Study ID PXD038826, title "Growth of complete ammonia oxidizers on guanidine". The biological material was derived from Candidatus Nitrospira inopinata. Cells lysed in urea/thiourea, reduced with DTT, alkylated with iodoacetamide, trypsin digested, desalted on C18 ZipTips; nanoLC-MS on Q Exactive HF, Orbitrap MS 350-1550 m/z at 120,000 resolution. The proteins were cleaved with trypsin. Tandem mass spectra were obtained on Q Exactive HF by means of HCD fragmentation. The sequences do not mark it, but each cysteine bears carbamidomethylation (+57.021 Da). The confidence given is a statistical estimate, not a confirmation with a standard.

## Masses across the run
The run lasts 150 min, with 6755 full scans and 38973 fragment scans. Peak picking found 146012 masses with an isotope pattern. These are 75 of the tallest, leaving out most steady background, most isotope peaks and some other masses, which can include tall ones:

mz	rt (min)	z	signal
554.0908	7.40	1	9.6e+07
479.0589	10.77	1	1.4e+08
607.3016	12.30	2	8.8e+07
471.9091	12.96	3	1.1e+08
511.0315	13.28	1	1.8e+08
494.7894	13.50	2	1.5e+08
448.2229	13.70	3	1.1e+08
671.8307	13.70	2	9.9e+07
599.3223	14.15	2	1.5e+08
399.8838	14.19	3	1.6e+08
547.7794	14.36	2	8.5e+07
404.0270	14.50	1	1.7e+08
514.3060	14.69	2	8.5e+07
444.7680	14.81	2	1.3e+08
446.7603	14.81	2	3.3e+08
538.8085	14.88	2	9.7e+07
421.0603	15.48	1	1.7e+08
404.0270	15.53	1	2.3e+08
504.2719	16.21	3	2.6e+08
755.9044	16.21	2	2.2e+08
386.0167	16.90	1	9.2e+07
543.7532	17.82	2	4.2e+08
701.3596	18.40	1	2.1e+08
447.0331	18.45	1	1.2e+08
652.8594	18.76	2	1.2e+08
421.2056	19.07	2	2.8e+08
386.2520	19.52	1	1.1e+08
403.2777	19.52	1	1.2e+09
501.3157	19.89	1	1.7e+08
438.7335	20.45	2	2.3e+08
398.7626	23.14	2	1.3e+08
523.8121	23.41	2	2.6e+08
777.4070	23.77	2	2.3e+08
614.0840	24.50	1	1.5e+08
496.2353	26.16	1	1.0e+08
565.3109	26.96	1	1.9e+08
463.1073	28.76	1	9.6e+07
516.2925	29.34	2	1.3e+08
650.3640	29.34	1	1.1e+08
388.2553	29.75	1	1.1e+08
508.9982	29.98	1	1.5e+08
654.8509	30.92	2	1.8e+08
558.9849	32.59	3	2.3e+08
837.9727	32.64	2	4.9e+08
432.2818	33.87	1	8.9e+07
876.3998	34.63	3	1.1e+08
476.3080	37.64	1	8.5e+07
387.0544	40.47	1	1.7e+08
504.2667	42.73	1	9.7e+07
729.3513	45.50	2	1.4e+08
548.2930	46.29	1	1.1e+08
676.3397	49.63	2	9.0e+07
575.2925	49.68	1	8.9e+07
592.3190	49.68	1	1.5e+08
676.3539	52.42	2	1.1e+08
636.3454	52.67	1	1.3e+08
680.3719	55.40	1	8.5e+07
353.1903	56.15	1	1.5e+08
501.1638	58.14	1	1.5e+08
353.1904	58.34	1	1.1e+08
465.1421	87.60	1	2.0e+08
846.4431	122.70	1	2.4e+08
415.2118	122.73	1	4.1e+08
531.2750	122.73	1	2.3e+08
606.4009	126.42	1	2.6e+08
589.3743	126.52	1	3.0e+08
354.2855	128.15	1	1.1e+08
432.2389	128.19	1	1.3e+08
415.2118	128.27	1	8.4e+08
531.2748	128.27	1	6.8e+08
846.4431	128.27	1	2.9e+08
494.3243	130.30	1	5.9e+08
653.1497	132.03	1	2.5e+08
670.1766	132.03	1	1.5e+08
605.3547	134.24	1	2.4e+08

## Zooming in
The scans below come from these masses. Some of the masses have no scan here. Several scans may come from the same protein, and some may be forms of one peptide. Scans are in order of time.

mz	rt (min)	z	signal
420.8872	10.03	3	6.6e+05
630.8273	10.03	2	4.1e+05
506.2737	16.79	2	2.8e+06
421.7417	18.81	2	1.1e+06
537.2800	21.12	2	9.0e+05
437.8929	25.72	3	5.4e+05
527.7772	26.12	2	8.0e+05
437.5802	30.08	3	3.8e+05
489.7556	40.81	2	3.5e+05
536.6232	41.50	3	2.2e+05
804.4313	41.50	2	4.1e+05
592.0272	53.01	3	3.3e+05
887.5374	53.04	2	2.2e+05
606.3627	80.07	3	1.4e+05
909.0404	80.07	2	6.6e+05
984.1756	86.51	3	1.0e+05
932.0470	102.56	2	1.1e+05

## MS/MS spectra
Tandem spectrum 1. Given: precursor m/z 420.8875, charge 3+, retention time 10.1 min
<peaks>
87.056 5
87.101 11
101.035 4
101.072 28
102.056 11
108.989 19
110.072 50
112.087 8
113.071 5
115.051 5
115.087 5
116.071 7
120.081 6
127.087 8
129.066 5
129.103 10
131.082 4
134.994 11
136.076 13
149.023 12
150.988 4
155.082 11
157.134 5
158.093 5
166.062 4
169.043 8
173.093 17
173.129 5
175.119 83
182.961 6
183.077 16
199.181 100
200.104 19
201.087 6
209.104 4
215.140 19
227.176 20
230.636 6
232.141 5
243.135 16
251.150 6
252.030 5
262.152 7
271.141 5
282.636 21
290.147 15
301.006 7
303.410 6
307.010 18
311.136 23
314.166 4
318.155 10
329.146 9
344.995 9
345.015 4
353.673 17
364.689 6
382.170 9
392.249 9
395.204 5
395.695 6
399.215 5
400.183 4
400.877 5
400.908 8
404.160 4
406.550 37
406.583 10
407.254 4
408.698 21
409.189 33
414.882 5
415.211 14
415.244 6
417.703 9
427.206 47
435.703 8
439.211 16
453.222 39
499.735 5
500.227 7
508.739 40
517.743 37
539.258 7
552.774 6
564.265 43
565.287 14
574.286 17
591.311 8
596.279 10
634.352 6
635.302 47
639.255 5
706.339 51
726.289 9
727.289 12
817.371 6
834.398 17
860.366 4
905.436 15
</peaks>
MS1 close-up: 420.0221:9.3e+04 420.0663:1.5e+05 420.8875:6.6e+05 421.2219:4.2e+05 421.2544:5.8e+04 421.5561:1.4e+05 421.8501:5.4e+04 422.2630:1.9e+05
First choice: LLEAQAAHHDR [confident]
From: Glycogen synthase (glgA, A0A0S4KVH0, Candidatus Nitrospira)
Ion assignments:
y1 175.119
y2 290.147
y3 427.206
y4 564.265
y4^2 282.636
y5 635.302
y5^2 318.155
y6 706.339
y6^2 353.673
y7 834.398
y7^2 417.703
y8 905.436
y8^2 453.222
y9^2 517.743
y10^2 574.286
b2 227.176
y1-NH3 158.093
y7-NH3 817.371
y7-H2O^2 408.698
y9-H2O^2 508.739
a2 199.181
p-H2O^3 414.882
p-NH3^3 415.211
internal EA-CO 173.093
internal EA-H2O 183.077
internal AQ 200.104
internal EA 201.087
internal AH 209.104
internal LE-CO 215.140
internal LE 243.135
internal AQA 271.141
internal EAQ-H2O 311.136
internal EAQ 329.146
internal EAQA 400.183
immonium Q 101.072
immonium E 102.056
immonium H 110.072
immonium R-NH3 112.087

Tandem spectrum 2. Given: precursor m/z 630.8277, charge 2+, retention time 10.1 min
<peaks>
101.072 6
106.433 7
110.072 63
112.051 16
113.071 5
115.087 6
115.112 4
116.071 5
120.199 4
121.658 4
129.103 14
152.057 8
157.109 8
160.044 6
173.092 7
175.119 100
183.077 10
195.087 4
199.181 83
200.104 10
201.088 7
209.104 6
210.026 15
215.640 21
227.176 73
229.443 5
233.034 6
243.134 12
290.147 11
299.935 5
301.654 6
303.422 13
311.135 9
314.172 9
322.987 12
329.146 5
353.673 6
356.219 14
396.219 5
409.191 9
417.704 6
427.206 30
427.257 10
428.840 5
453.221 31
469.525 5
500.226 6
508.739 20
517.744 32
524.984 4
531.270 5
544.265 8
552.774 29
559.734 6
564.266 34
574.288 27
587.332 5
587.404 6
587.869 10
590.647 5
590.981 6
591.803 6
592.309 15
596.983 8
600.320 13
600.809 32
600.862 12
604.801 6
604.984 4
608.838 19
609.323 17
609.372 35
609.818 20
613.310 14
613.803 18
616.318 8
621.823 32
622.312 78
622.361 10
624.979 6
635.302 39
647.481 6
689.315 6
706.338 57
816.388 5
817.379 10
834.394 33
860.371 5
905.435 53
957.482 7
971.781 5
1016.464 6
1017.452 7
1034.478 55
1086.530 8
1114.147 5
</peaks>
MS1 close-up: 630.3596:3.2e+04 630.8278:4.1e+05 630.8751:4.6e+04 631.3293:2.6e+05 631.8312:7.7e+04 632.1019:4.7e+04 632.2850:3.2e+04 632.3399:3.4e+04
The same neutral mass as scan 1, at another charge and at about the same time. Shared peaks include that scan's y6, y6^2, y7, y7^2, y8, y8^2, y9^2 and y10^2.
First choice: LLEAQAAHHDR [confident]
From: Glycogen synthase (glgA, A0A0S4KVH0, Candidatus Nitrospira)
Ion assignments:
y1 175.119
y2 290.147
y3 427.206
y4 564.266
y5 635.302
y6 706.338
y6^2 353.673
y7 834.394
y7^2 417.704
y8 905.435
y8^2 453.221
y9 1034.478
y9^2 517.744
y10^2 574.288
b2 227.176
b3 356.219
b4 427.257
b10 1086.530
y1-H2O 157.109
y3-H2O 409.191
y6-NH3 689.315
y7-H2O 816.388
y7-NH3 817.379
y9-H2O 1016.464
y9-NH3 1017.452
y9-H2O^2 508.739
b6-NH3 609.323
a2 199.181
p-H2O^2 621.823
p-NH3^2 622.312
internal EA-CO 173.092
internal EA-H2O 183.077
internal AQ 200.104
internal EA 201.088
internal AH 209.104
internal LE 243.134
internal EAQ-H2O 311.135
internal LEA 314.172
internal EAQ 329.146
immonium Q 101.072
immonium H 110.072

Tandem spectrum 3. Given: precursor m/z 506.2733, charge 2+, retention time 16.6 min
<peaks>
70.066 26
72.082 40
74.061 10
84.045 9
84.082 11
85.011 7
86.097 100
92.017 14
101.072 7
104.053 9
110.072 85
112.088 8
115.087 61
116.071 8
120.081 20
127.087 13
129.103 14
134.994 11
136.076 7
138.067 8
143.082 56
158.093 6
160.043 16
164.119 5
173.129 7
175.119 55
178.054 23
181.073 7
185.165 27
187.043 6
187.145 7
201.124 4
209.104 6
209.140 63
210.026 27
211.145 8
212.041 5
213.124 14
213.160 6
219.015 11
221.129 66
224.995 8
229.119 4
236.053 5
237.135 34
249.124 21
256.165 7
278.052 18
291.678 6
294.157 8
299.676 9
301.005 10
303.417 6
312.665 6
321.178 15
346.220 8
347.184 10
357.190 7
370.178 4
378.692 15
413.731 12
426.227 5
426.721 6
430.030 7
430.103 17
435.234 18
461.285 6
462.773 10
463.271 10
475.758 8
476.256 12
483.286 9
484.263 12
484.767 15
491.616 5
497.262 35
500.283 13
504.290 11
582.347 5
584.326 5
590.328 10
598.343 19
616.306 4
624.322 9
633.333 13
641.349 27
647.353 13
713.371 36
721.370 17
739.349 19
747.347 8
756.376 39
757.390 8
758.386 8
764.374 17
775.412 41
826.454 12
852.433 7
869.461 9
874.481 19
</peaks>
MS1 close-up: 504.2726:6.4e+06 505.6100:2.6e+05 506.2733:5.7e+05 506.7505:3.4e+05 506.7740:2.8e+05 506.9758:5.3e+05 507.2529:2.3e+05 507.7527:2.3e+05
First choice: HVQFPVER [confident]
From: Putative Glycogen debranching enzyme (NITINOP_2710, A0A0S4L0X7, Candidatus Nitrospira)
Ion assignments:
y1 175.119
y4 500.283
y5 647.353
y6 775.412
y7 874.481
b2 237.135
y1-NH3 158.093
y6-NH3 758.386
b3-H2O 347.184
a2 209.140
immonium P 70.066
immonium V 72.082
immonium E-H2O 84.045
immonium Q 101.072
immonium H 110.072
immonium R-NH3 112.088
immonium F 120.081

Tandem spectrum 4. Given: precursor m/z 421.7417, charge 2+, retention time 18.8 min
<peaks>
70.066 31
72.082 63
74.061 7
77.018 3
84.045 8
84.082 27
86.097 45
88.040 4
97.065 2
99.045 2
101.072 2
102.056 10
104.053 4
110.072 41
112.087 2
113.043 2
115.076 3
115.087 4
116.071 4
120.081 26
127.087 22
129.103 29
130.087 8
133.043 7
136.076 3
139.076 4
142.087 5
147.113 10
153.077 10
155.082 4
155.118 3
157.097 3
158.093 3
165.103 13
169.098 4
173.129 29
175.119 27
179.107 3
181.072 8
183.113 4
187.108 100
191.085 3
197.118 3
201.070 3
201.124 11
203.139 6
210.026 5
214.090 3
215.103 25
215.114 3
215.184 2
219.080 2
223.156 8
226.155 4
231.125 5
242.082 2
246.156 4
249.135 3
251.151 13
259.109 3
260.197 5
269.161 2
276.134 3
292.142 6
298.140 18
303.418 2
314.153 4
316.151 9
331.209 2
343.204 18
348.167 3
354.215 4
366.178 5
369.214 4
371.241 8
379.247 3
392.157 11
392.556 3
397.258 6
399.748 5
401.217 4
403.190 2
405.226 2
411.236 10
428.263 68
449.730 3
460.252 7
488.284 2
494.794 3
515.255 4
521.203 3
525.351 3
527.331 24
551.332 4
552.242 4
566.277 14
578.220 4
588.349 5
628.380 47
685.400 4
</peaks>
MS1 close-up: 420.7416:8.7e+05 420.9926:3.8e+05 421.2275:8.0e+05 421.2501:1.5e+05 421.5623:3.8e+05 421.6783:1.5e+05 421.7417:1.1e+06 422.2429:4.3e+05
First choice: DVTVGPVR [confident]
From: Uncharacterized protein (NITINOP_3228, A0A0S4KYC2, Candidatus Nitrospira)
Ion assignments:
y1 175.119
y3 371.241
y4 428.263
y5 527.331
y6 628.380
b2 215.103
b3 316.151
y1-NH3 158.093
y3-NH3 354.215
y4-NH3 411.236
b3-H2O 298.140
a1 88.040
a2 187.108
internal GP-CO 127.087
internal VG-CO 129.103
internal GP 155.082
internal VG 157.097
internal VT-CO 173.129
internal VT-H2O 183.113
internal VT 201.124
immonium P 70.066
immonium V 72.082
immonium T 74.061
immonium R-NH3 112.087

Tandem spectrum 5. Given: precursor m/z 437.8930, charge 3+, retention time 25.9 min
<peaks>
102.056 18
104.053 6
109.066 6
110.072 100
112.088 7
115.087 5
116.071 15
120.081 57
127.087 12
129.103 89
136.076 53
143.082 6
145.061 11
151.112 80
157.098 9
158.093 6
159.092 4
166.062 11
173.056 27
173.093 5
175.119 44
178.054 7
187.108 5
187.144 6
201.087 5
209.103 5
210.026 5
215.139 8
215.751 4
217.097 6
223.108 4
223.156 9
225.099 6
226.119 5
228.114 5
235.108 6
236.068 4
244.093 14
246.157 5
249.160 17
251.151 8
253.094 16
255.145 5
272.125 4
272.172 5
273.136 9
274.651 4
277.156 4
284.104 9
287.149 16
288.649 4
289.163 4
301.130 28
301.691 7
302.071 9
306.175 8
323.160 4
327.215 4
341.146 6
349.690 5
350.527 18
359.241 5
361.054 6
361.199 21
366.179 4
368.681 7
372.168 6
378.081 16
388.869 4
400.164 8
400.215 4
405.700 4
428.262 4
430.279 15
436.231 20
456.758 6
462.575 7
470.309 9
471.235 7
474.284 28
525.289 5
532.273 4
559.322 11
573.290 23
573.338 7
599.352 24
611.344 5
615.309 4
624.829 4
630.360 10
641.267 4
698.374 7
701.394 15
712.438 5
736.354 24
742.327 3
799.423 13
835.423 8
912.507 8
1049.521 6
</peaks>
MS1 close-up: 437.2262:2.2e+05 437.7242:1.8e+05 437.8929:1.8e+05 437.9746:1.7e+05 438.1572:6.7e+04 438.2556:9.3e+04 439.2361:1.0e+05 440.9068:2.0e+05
First choice: FDHLTSHLWR [confident]
From: Putative Glycogen debranching enzyme (NITINOP_2710, A0A0S4L0X7, Candidatus Nitrospira)
Ion assignments:
y1 175.119
y2 361.199
y3 474.284
y4 611.344
y4^2 306.175
y5 698.374
y5^2 349.690
y6 799.423
y6^2 400.215
y7 912.507
y7^2 456.758
y8^2 525.289
y8^3 350.527
y9^3 388.869
b3 400.164
y1-NH3 158.093
a2 235.108
a3 372.168
internal DHL 366.179
immonium H 110.072
immonium R-NH3 112.088
immonium F 120.081
immonium W 159.092

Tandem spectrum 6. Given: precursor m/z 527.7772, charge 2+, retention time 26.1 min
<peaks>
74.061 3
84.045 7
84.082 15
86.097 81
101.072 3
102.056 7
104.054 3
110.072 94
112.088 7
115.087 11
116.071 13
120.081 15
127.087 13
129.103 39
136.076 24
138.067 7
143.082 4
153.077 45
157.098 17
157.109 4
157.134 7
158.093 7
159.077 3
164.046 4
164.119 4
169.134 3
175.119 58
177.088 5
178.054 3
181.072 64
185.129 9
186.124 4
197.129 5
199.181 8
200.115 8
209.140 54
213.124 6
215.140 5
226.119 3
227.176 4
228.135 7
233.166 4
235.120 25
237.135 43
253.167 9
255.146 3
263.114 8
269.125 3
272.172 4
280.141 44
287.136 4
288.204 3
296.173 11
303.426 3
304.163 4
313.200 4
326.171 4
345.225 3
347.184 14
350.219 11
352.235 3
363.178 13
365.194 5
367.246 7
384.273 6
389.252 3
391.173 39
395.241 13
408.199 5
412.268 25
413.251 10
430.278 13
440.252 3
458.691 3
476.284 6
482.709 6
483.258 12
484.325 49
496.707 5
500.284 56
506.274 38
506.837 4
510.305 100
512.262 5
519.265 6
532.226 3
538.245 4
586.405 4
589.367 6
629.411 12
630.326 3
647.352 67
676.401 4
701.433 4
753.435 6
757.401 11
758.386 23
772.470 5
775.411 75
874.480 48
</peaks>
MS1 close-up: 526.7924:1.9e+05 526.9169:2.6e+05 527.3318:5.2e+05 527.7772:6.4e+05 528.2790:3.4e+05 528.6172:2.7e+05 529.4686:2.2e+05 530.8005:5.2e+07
Against scan 3, this peptide measures about 43.01 Da heavier. Shared peaks include scan 3's y1, y4, y5, y6 and y7. Shifted by that mass: scan 3's b2 to 280.141.
First choice: (carb)-HVQFPVER [probable]
From: Putative Glycogen debranching enzyme (NITINOP_2710, A0A0S4L0X7, Candidatus Nitrospira)
Ion assignments:
y1 175.119
y2 304.163
y4 500.284
y5 647.352
y6 775.411
y7 874.480
b1 181.072
b2 280.141
b3 408.199
y1-H2O 157.109
y1-NH3 158.093
y2-NH3 287.136
y4-NH3 483.258
y5-NH3 630.326
y6-H2O 757.401
y6-NH3 758.386
b3-NH3 391.173
b4-NH3 538.245
a1 153.077
p-NH3^2 519.265
internal PV-CO 169.134
internal PV 197.129
internal VQ 228.135
internal PVE 326.171
immonium E-H2O 84.045
immonium Q 101.072
immonium E 102.056
immonium H 110.072
immonium R-NH3 112.088
immonium F 120.081

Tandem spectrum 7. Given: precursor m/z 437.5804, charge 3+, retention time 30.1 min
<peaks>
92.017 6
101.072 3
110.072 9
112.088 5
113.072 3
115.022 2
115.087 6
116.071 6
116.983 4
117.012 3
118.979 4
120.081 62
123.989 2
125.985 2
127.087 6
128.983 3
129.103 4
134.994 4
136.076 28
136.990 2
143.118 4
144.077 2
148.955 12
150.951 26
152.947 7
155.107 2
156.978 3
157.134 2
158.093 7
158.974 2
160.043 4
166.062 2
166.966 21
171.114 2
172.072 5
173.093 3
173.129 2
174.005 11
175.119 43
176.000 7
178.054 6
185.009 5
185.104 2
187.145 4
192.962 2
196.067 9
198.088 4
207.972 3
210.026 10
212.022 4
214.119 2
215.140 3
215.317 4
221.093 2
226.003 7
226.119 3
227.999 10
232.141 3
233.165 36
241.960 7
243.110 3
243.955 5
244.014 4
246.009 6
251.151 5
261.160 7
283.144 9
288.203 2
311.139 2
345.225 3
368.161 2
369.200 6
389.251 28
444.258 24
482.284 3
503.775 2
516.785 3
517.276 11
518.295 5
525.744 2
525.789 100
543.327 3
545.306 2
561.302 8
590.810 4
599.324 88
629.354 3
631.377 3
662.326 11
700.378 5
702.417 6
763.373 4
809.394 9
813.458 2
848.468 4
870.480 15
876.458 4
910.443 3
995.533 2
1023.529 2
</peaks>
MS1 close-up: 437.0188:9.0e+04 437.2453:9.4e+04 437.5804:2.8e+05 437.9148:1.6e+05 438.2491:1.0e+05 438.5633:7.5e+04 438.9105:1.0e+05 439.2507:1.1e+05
First choice: IFYGLRGDTLR [probable]
From: Uncharacterized protein (NITINOP_1170, A0A0S4KNV6, Candidatus Nitrospira)
Ion assignments:
y1 175.119
y2 288.203
y3 389.251
y5 561.302
y8^2 444.258
y9^2 525.789
y10^2 599.324
b2 261.160
b9 1023.529
y1-NH3 158.093
y6-NH3 700.378
y7-NH3 813.458
y8-NH3 870.480
y9-H2O^2 516.785
y9-NH3^2 517.276
y10-NH3^2 590.810
a2 233.165
a9 995.533
internal GL-CO 143.118
internal GL 171.114
internal TL-CO 187.145
internal TL 215.140
internal YG 221.093
internal FY-CO 283.144
internal FY 311.139
internal FYG 368.161
immonium R-NH3 112.088
immonium F 120.081
immonium Y 136.076

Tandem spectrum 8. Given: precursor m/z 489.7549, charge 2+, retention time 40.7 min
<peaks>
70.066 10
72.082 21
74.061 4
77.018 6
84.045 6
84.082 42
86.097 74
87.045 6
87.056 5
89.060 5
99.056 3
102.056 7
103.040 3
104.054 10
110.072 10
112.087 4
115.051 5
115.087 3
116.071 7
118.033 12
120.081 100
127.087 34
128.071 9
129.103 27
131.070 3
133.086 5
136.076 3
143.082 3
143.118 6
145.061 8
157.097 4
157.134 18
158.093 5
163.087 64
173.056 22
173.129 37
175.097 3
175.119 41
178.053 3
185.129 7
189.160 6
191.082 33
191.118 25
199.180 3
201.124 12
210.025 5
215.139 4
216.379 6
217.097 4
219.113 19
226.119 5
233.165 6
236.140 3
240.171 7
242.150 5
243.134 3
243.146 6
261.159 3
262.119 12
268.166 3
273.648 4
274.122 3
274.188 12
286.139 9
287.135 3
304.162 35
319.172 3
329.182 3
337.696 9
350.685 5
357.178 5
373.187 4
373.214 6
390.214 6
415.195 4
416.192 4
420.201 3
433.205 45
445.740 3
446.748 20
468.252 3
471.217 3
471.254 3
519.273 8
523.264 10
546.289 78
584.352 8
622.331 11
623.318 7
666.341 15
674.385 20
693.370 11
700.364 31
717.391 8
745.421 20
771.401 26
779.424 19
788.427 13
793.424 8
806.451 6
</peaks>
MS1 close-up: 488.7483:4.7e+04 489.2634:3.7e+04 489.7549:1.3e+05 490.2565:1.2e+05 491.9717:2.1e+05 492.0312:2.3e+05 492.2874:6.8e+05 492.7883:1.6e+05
First choice: (carb)-ELAVNSFR [unlikely]
From: Putative Glycogen debranching enzyme (NITINOP_2710, A0A0S4L0X7, Candidatus Nitrospira), if the peptide is right
Ion assignments:
y1 175.119
y4 523.264
y5 622.331
y6 693.370
y7 806.451
b1 173.056
b2 286.139
b3 357.178
y1-NH3 158.093
a1 145.061
a3 329.182
immonium V 72.082
immonium E-H2O 84.045
immonium L/I 86.097
immonium N 87.056
immonium E 102.056
immonium R-NH3 112.087
immonium F 120.081

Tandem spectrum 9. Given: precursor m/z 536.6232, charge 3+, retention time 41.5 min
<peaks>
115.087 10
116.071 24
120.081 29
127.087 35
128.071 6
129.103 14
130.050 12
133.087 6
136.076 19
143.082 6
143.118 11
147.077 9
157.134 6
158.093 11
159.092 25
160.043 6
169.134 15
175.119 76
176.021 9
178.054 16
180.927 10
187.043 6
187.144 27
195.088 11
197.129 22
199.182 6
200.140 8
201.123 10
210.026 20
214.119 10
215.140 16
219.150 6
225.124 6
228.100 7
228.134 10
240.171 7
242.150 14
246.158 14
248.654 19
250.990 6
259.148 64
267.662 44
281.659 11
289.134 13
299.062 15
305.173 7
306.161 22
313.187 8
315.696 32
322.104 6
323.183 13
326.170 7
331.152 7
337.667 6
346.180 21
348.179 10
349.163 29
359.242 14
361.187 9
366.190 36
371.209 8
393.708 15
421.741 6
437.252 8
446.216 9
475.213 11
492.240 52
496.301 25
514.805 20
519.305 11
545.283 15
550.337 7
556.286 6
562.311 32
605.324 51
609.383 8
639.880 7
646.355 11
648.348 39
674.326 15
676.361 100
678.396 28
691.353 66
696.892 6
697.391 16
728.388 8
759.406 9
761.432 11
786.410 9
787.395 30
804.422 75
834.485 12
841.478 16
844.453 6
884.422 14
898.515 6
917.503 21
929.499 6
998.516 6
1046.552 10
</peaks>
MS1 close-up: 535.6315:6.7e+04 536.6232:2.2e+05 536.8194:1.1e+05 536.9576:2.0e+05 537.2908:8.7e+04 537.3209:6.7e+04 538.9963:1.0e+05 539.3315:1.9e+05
First choice: HGK(carb)PVEIQALWMR [probable]
From: Putative Glycogen debranching enzyme (NITINOP_2710, A0A0S4L0X7, Candidatus Nitrospira)
Ion assignments:
y1 175.119
y2 306.161
y3 492.240
y4 605.324
y5 676.361
y7 917.503
y8 1046.552
b2 195.088
b3 366.190
b5 562.311
b5^2 281.659
b6 691.353
b6^2 346.180
y1-NH3 158.093
y2-NH3 289.134
y3-NH3 475.213
b3-H2O 348.179
b3-NH3 349.163
b4-NH3 446.216
b5-NH3 545.283
b6-NH3 674.326
b6-NH3^2 337.667
internal PV-CO 169.134
internal PV 197.129
internal IQ 242.150
internal IQA 313.187
internal PVE 326.170
internal ALW 371.209
immonium W 159.092

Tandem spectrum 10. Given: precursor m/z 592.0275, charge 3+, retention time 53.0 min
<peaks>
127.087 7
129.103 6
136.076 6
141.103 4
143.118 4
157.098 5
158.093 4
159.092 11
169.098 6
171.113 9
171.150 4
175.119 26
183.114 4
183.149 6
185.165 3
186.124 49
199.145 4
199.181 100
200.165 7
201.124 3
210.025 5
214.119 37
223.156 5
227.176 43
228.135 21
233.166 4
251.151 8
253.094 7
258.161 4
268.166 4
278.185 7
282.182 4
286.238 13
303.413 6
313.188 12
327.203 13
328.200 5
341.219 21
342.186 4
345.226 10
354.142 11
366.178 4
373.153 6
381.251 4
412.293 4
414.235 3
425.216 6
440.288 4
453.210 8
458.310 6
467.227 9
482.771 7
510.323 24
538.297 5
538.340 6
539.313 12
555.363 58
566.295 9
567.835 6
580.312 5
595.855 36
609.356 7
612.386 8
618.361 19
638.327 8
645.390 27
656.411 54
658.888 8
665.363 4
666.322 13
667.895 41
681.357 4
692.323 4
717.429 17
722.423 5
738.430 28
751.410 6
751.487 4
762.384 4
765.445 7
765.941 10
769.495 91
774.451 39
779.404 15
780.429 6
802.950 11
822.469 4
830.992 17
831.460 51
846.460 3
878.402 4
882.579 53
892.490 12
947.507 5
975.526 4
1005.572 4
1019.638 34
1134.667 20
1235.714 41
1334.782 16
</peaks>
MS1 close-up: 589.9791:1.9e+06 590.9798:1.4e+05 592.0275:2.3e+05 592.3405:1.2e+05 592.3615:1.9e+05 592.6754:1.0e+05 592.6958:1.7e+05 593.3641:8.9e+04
First choice: ILNVVTDHLLTPIGLR [confident]
From: Putative Glycogen debranching enzyme (NITINOP_2710, A0A0S4L0X7, Candidatus Nitrospira)
Ion assignments:
y1 175.119
y3 345.226
y4 458.310
y5 555.363
y5^2 278.185
y6 656.411
y7 769.495
y8 882.579
y9 1019.638
y9^2 510.323
y10 1134.667
y10^2 567.835
y11 1235.714
y11^2 618.361
y12 1334.782
y12^2 667.895
y13^2 717.429
y14^2 774.451
y15^2 830.992
b2 227.176
b3 341.219
b4 440.288
b8 892.490
b9 1005.572
b12^2 658.888
y1-NH3 158.093
y3-NH3 328.200
y5-NH3 538.340
y7-H2O 751.487
y11-H2O^2 609.356
y14-H2O^2 765.445
y14-NH3^2 765.941
a2 199.181
a4 412.293
internal IG-CO 143.118
internal IG 171.113
internal VV-CO 171.150
internal VT-H2O 183.114
internal NV-CO 186.124
internal VV 199.145
internal VT 201.124
internal NV 214.119
internal HL-CO 223.156
internal LN 228.135
internal HL 251.151
internal DH 253.094
internal PIG 268.166
internal NVV 313.188
internal LNV 327.203
internal TDH 354.142
internal DHL 366.178
internal PIGL 381.251
internal NVVT 414.235
internal VTDH 453.210
internal TDHL 467.227

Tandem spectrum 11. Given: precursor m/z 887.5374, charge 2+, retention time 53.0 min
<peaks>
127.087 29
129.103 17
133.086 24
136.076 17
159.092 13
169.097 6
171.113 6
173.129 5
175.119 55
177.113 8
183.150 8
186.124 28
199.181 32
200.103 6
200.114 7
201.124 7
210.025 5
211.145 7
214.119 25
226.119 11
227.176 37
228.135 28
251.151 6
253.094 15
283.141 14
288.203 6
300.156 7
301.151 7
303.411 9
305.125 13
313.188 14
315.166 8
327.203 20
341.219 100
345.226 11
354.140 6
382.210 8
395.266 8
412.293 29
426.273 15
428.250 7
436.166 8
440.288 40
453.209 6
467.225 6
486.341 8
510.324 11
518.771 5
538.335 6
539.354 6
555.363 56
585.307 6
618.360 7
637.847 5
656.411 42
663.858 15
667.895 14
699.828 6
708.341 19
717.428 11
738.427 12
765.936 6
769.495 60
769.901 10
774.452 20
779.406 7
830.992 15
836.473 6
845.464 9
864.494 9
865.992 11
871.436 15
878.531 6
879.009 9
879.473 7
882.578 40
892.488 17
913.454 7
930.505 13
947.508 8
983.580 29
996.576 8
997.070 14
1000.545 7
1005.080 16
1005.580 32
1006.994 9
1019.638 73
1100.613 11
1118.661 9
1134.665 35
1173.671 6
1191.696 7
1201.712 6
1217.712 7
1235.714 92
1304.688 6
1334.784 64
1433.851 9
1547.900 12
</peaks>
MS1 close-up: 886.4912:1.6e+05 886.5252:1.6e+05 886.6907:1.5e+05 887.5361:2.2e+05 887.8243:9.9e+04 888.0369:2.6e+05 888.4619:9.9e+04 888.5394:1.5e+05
The same neutral mass as scan 10, in a different charge state and at about the same time. Shared peaks include scan 10's y10, y11, y11^2, y12, y12^2, y13^2, y14^2 and y15^2.
First choice: ILNVVTDHLLTPIGLR [confident]
From: Putative Glycogen debranching enzyme (NITINOP_2710, A0A0S4L0X7, Candidatus Nitrospira)
Ion assignments:
y1 175.119
y2 288.203
y3 345.226
y5 555.363
y6 656.411
y7 769.495
y8 882.578
y9 1019.638
y9^2 510.324
y10 1134.665
y11 1235.714
y11^2 618.360
y12 1334.784
y12^2 667.895
y13 1433.851
y13^2 717.428
y14 1547.900
y14^2 774.452
y15^2 830.992
b2 227.176
b3 341.219
b4 440.288
b5 539.354
b8 892.488
b9 1005.580
b10 1118.661
y5-NH3 538.335
y11-H2O 1217.712
y14-NH3^2 765.936
a2 199.181
a4 412.293
a8 864.494
p-H2O^2 878.531
internal IG 171.113
internal VT-CO 173.129
internal PI-CO 183.150
internal NV-CO 186.124
internal VT 201.124
internal PI 211.145
internal NV 214.119
internal LN 228.135
internal HL 251.151
internal DH 253.094
internal NVV 313.188
internal LNV 327.203
internal TDH 354.140
internal LNVV 426.273
internal VTDH 453.209
internal TDHL 467.225

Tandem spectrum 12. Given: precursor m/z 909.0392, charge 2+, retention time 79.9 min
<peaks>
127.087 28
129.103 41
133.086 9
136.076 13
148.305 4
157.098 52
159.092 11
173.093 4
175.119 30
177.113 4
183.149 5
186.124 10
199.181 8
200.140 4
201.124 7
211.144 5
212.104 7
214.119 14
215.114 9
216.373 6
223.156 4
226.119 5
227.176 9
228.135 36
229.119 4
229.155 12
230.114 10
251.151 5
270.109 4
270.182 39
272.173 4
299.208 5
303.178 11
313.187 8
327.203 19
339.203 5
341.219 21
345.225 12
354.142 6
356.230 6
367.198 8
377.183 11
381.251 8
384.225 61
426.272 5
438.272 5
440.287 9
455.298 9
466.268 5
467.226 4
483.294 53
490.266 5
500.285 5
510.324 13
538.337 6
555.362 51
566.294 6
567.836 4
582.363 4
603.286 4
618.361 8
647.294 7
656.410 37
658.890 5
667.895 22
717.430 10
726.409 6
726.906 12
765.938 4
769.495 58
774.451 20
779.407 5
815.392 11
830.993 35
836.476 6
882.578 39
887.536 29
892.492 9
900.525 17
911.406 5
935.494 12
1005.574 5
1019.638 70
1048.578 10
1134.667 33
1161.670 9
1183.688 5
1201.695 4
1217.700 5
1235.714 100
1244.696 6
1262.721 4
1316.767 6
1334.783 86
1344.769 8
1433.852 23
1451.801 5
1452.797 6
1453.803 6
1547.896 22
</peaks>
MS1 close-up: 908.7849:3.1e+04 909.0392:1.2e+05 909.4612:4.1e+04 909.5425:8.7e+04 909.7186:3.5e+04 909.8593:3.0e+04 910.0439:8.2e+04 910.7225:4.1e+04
Relative to scan 10, this peptide measures about 43.00 Da heavier. Shared peaks include that scan's y10^2, y11, y11^2, y12, y12^2, y13^2, y14^2 and y15^2. Shifted by that mass: that scan's b2 to 270.182, b3 to 384.225, b4 to 483.294, b8 to 935.494, b9 to 1048.578.
First choice: (carb)-ILNVVTDHLLTPIGLR [likely]
From: Putative Glycogen debranching enzyme (NITINOP_2710, A0A0S4L0X7, Candidatus Nitrospira), if the peptide is right
Ion assignments:
y1 175.119
y3 345.225
y5 555.362
y6 656.410
y7 769.495
y8 882.578
y9 1019.638
y9^2 510.324
y10 1134.667
y10^2 567.836
y11 1235.714
y11^2 618.361
y12 1334.783
y12^2 667.895
y13 1433.852
y13^2 717.430
y14 1547.896
y14^2 774.451
y15^2 830.993
b1 157.098
b2 270.182
b3 384.225
b4 483.294
b5 582.363
b8 935.494
b9 1048.578
b10 1161.670
b11 1262.721
y5-NH3 538.337
y11-H2O 1217.700
y12-H2O 1316.767
y12-H2O^2 658.890
y14-NH3^2 765.938
b3-NH3 367.198
b4-NH3 466.268
b11-H2O 1244.696
a1 129.103
a3 356.230
a4 455.298
p-NH3^2 900.525
internal PI-CO 183.149
internal NV-CO 186.124
internal LL-CO 199.181
internal LN-CO 200.140
internal VT 201.124
internal PI 211.144
internal NV 214.119
internal HL-CO 223.156
internal LL 227.176
internal LN 228.135
internal HL 251.151
internal NVV 313.187
internal LNV 327.203
internal TDH 354.142
internal PIGL 381.251
internal LNVV 426.272
internal TDHL 467.226

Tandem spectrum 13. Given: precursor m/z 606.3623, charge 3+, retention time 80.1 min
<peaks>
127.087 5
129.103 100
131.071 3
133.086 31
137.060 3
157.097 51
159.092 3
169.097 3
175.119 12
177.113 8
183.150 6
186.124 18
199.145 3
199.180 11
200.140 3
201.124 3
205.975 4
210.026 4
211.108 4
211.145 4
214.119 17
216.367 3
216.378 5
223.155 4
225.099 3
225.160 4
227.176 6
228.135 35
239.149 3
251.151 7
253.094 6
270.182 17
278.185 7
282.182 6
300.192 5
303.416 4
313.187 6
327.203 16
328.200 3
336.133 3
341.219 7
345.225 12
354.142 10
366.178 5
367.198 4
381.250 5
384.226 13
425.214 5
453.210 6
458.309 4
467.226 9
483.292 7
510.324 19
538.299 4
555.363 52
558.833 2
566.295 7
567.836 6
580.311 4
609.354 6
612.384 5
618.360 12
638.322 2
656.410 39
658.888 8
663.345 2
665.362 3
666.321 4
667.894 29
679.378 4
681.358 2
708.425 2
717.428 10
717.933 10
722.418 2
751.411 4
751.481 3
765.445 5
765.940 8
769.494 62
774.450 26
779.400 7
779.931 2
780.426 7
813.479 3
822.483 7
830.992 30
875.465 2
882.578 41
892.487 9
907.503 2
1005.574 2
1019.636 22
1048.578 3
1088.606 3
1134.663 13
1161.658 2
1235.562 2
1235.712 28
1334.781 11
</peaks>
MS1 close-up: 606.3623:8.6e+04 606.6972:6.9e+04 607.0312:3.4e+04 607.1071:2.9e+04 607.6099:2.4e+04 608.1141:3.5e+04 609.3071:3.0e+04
Against scan 10, the neutral mass is about 43.00 Da heavier. Recurring here: scan 10's y10^2, y11, y11^2, y12, y12^2, y13^2, y14^2 and y15^2. Shifted by that mass: that scan's b2 to 270.182, b3 to 384.226, b4 to 483.292, b9 to 1048.578.
First choice: (carb)-ILNVVTDHLLTPIGLR [probable]
From: Putative Glycogen debranching enzyme (NITINOP_2710, A0A0S4L0X7, Candidatus Nitrospira)
Ion assignments:
y1 175.119
y3 345.225
y4 458.309
y5 555.363
y5^2 278.185
y6 656.410
y7 769.494
y8 882.578
y9 1019.636
y9^2 510.324
y10 1134.663
y10^2 567.836
y11 1235.712
y11^2 618.360
y12 1334.781
y12^2 667.894
y13^2 717.428
y14^2 774.450
y15^2 830.992
b1 157.097
b2 270.182
b3 384.226
b4 483.292
b9 1048.578
b10 1161.658
b14^2 765.445
y3-NH3 328.200
y7-H2O 751.481
y10-H2O^2 558.833
y11-H2O^2 609.354
y12-H2O^2 658.888
y13-H2O^2 708.425
y14-NH3^2 765.940
y15-NH3^2 822.483
b3-NH3 367.198
b7-H2O 780.426
a1 129.103
internal PI-CO 183.150
internal NV-CO 186.124
internal VV 199.145
internal LL-CO 199.180
internal LN-CO 200.140
internal VT 201.124
internal PI 211.145
internal NV 214.119
internal HL-CO 223.155
internal DH-CO 225.099
internal LL 227.176
internal LN 228.135
internal HL 251.151
internal DH 253.094
internal VVT-H2O 282.182
internal VVT 300.192
internal NVV 313.187
internal LNV 327.203
internal TDH-H2O 336.133
internal TDH 354.142
internal DHL 366.178
internal PIGL 381.250
internal VTDH 453.210
internal TDHL 467.226
y13^2 13C 717.933

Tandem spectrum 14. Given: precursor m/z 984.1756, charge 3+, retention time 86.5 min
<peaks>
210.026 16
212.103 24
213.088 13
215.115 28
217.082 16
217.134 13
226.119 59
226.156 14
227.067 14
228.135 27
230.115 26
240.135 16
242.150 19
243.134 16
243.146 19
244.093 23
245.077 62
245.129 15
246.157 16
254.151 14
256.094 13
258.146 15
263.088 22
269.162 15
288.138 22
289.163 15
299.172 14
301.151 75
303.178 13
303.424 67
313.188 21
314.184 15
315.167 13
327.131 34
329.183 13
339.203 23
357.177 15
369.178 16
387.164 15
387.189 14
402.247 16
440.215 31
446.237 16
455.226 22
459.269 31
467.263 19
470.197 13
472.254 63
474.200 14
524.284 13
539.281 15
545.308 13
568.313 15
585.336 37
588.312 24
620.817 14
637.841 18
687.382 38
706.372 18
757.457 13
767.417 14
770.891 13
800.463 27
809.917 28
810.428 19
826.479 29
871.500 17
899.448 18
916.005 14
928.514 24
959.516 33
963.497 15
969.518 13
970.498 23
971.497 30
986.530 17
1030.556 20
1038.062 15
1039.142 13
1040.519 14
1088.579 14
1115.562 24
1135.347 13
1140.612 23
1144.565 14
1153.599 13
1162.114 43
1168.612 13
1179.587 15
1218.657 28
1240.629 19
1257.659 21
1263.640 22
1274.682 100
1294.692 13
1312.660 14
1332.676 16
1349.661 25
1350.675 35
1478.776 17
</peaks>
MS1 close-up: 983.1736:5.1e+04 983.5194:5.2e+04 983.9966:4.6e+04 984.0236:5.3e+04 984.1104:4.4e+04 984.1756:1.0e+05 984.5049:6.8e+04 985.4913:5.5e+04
First choice: MSVAKIIEISSESPKSFEDAIVEGINR at M+1 [probable]
From: Dodecin (NITINOP_0918, A0A0S4KPG8, Candidatus Nitrospira)
Ion assignments:
y2 289.163
y3 402.247
y4 459.269
y5 588.312
y6 687.382
y7 800.463
y8 871.500
y9 986.530
y10 1115.562
y12 1349.661
y12 13C 1350.675

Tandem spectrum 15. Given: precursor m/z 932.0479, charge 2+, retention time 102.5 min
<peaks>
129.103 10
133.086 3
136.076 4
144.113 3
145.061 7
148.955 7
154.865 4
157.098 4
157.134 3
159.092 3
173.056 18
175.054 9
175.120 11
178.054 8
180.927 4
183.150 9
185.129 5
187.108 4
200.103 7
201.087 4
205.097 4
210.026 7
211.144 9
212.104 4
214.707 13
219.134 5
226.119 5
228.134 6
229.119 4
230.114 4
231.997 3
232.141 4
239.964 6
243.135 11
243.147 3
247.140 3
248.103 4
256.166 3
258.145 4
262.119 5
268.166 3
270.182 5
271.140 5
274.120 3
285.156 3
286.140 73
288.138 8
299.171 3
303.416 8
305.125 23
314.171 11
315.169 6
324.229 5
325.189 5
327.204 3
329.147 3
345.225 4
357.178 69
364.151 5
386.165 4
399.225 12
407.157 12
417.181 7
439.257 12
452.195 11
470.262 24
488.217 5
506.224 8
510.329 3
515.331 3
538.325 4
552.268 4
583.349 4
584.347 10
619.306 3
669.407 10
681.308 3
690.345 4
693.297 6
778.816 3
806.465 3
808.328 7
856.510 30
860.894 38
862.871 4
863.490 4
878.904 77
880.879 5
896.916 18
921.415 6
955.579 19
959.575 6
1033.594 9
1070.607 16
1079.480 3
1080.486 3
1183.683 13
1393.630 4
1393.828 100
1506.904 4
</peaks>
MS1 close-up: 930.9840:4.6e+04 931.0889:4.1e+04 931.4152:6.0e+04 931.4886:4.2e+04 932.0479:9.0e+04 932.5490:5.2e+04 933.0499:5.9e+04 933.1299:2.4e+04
First choice: (carb)-ELALPILDVPLMAVIGR [probable]
From: Glycogen synthase (glgA, A0A0S4KVH0, Candidatus Nitrospira)
Ion assignments:
y1 175.120
y2 232.141
y3 345.225
y5 515.331
y8 856.510
y9 955.579
y10 1070.607
y11 1183.683
y13 1393.828
y14 1506.904
b1 173.056
b2 286.140
b3 357.178
b4 470.262
a1 145.061
a2 258.145
internal LA-CO 157.134
internal LP-CO 183.150
internal LA 185.129
internal LP 211.144
internal LD 229.119
internal VIG 270.182
internal LPI 324.229
internal PILD 439.257
internal PILDV 538.325

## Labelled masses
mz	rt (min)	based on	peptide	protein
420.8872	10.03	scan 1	LLEAQAAHHDR	glgA
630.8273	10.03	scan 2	LLEAQAAHHDR	glgA
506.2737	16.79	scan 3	HVQFPVER	Putative Glycogen debranching enzyme (A0A0S4L0X7)
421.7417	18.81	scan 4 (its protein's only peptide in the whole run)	DVTVGPVR	Uncharacterized protein (A0A0S4KYC2) (rests on one peptide)
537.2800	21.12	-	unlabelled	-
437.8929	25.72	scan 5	FDHLTSHLWR	Putative Glycogen debranching enzyme (A0A0S4L0X7)
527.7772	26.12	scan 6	(carb)-HVQFPVER	Putative Glycogen debranching enzyme (A0A0S4L0X7)
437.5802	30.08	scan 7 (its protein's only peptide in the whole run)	IFYGLRGDTLR	Uncharacterized protein (A0A0S4KNV6) (rests on one peptide)
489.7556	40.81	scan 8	(carb)-ELAVNSFR (only a guess)	Putative Glycogen debranching enzyme (A0A0S4L0X7), if the peptide is right
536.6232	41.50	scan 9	HGK(carb)PVEIQALWMR	Putative Glycogen debranching enzyme (A0A0S4L0X7)
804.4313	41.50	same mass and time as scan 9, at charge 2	HGK(carb)PVEIQALWMR	Putative Glycogen debranching enzyme (A0A0S4L0X7)
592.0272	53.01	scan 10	ILNVVTDHLLTPIGLR	Putative Glycogen debranching enzyme (A0A0S4L0X7)
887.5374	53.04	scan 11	ILNVVTDHLLTPIGLR	Putative Glycogen debranching enzyme (A0A0S4L0X7)
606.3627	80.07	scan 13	(carb)-ILNVVTDHLLTPIGLR	Putative Glycogen debranching enzyme (A0A0S4L0X7)
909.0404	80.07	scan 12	(carb)-ILNVVTDHLLTPIGLR (uncertain)	Putative Glycogen debranching enzyme (A0A0S4L0X7), if the peptide is right
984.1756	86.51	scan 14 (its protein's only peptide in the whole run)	MSVAKIIEISSESPKSFEDAIVEGINR at M+1	Dodecin (A0A0S4KPG8) (rests on one peptide)
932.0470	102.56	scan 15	(carb)-ELALPILDVPLMAVIGR	glgA

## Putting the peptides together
- Scans 1, 2 and 15: 2 peptides of Glycogen synthase (glgA, A0A0S4KVH0, Candidatus Nitrospira). These scans cover residues 297-313 and 351-361 of its 493 residues.
- Scans 3, 5, 6, 9, 10, 11 and 13: 4 peptides of Putative Glycogen debranching enzyme (NITINOP_2710, A0A0S4L0X7, Candidatus Nitrospira). These scans cover residues 210-217, 278-287, 444-456 and 537-552 of its 663 residues. Scans 8 and 12 may belong here too.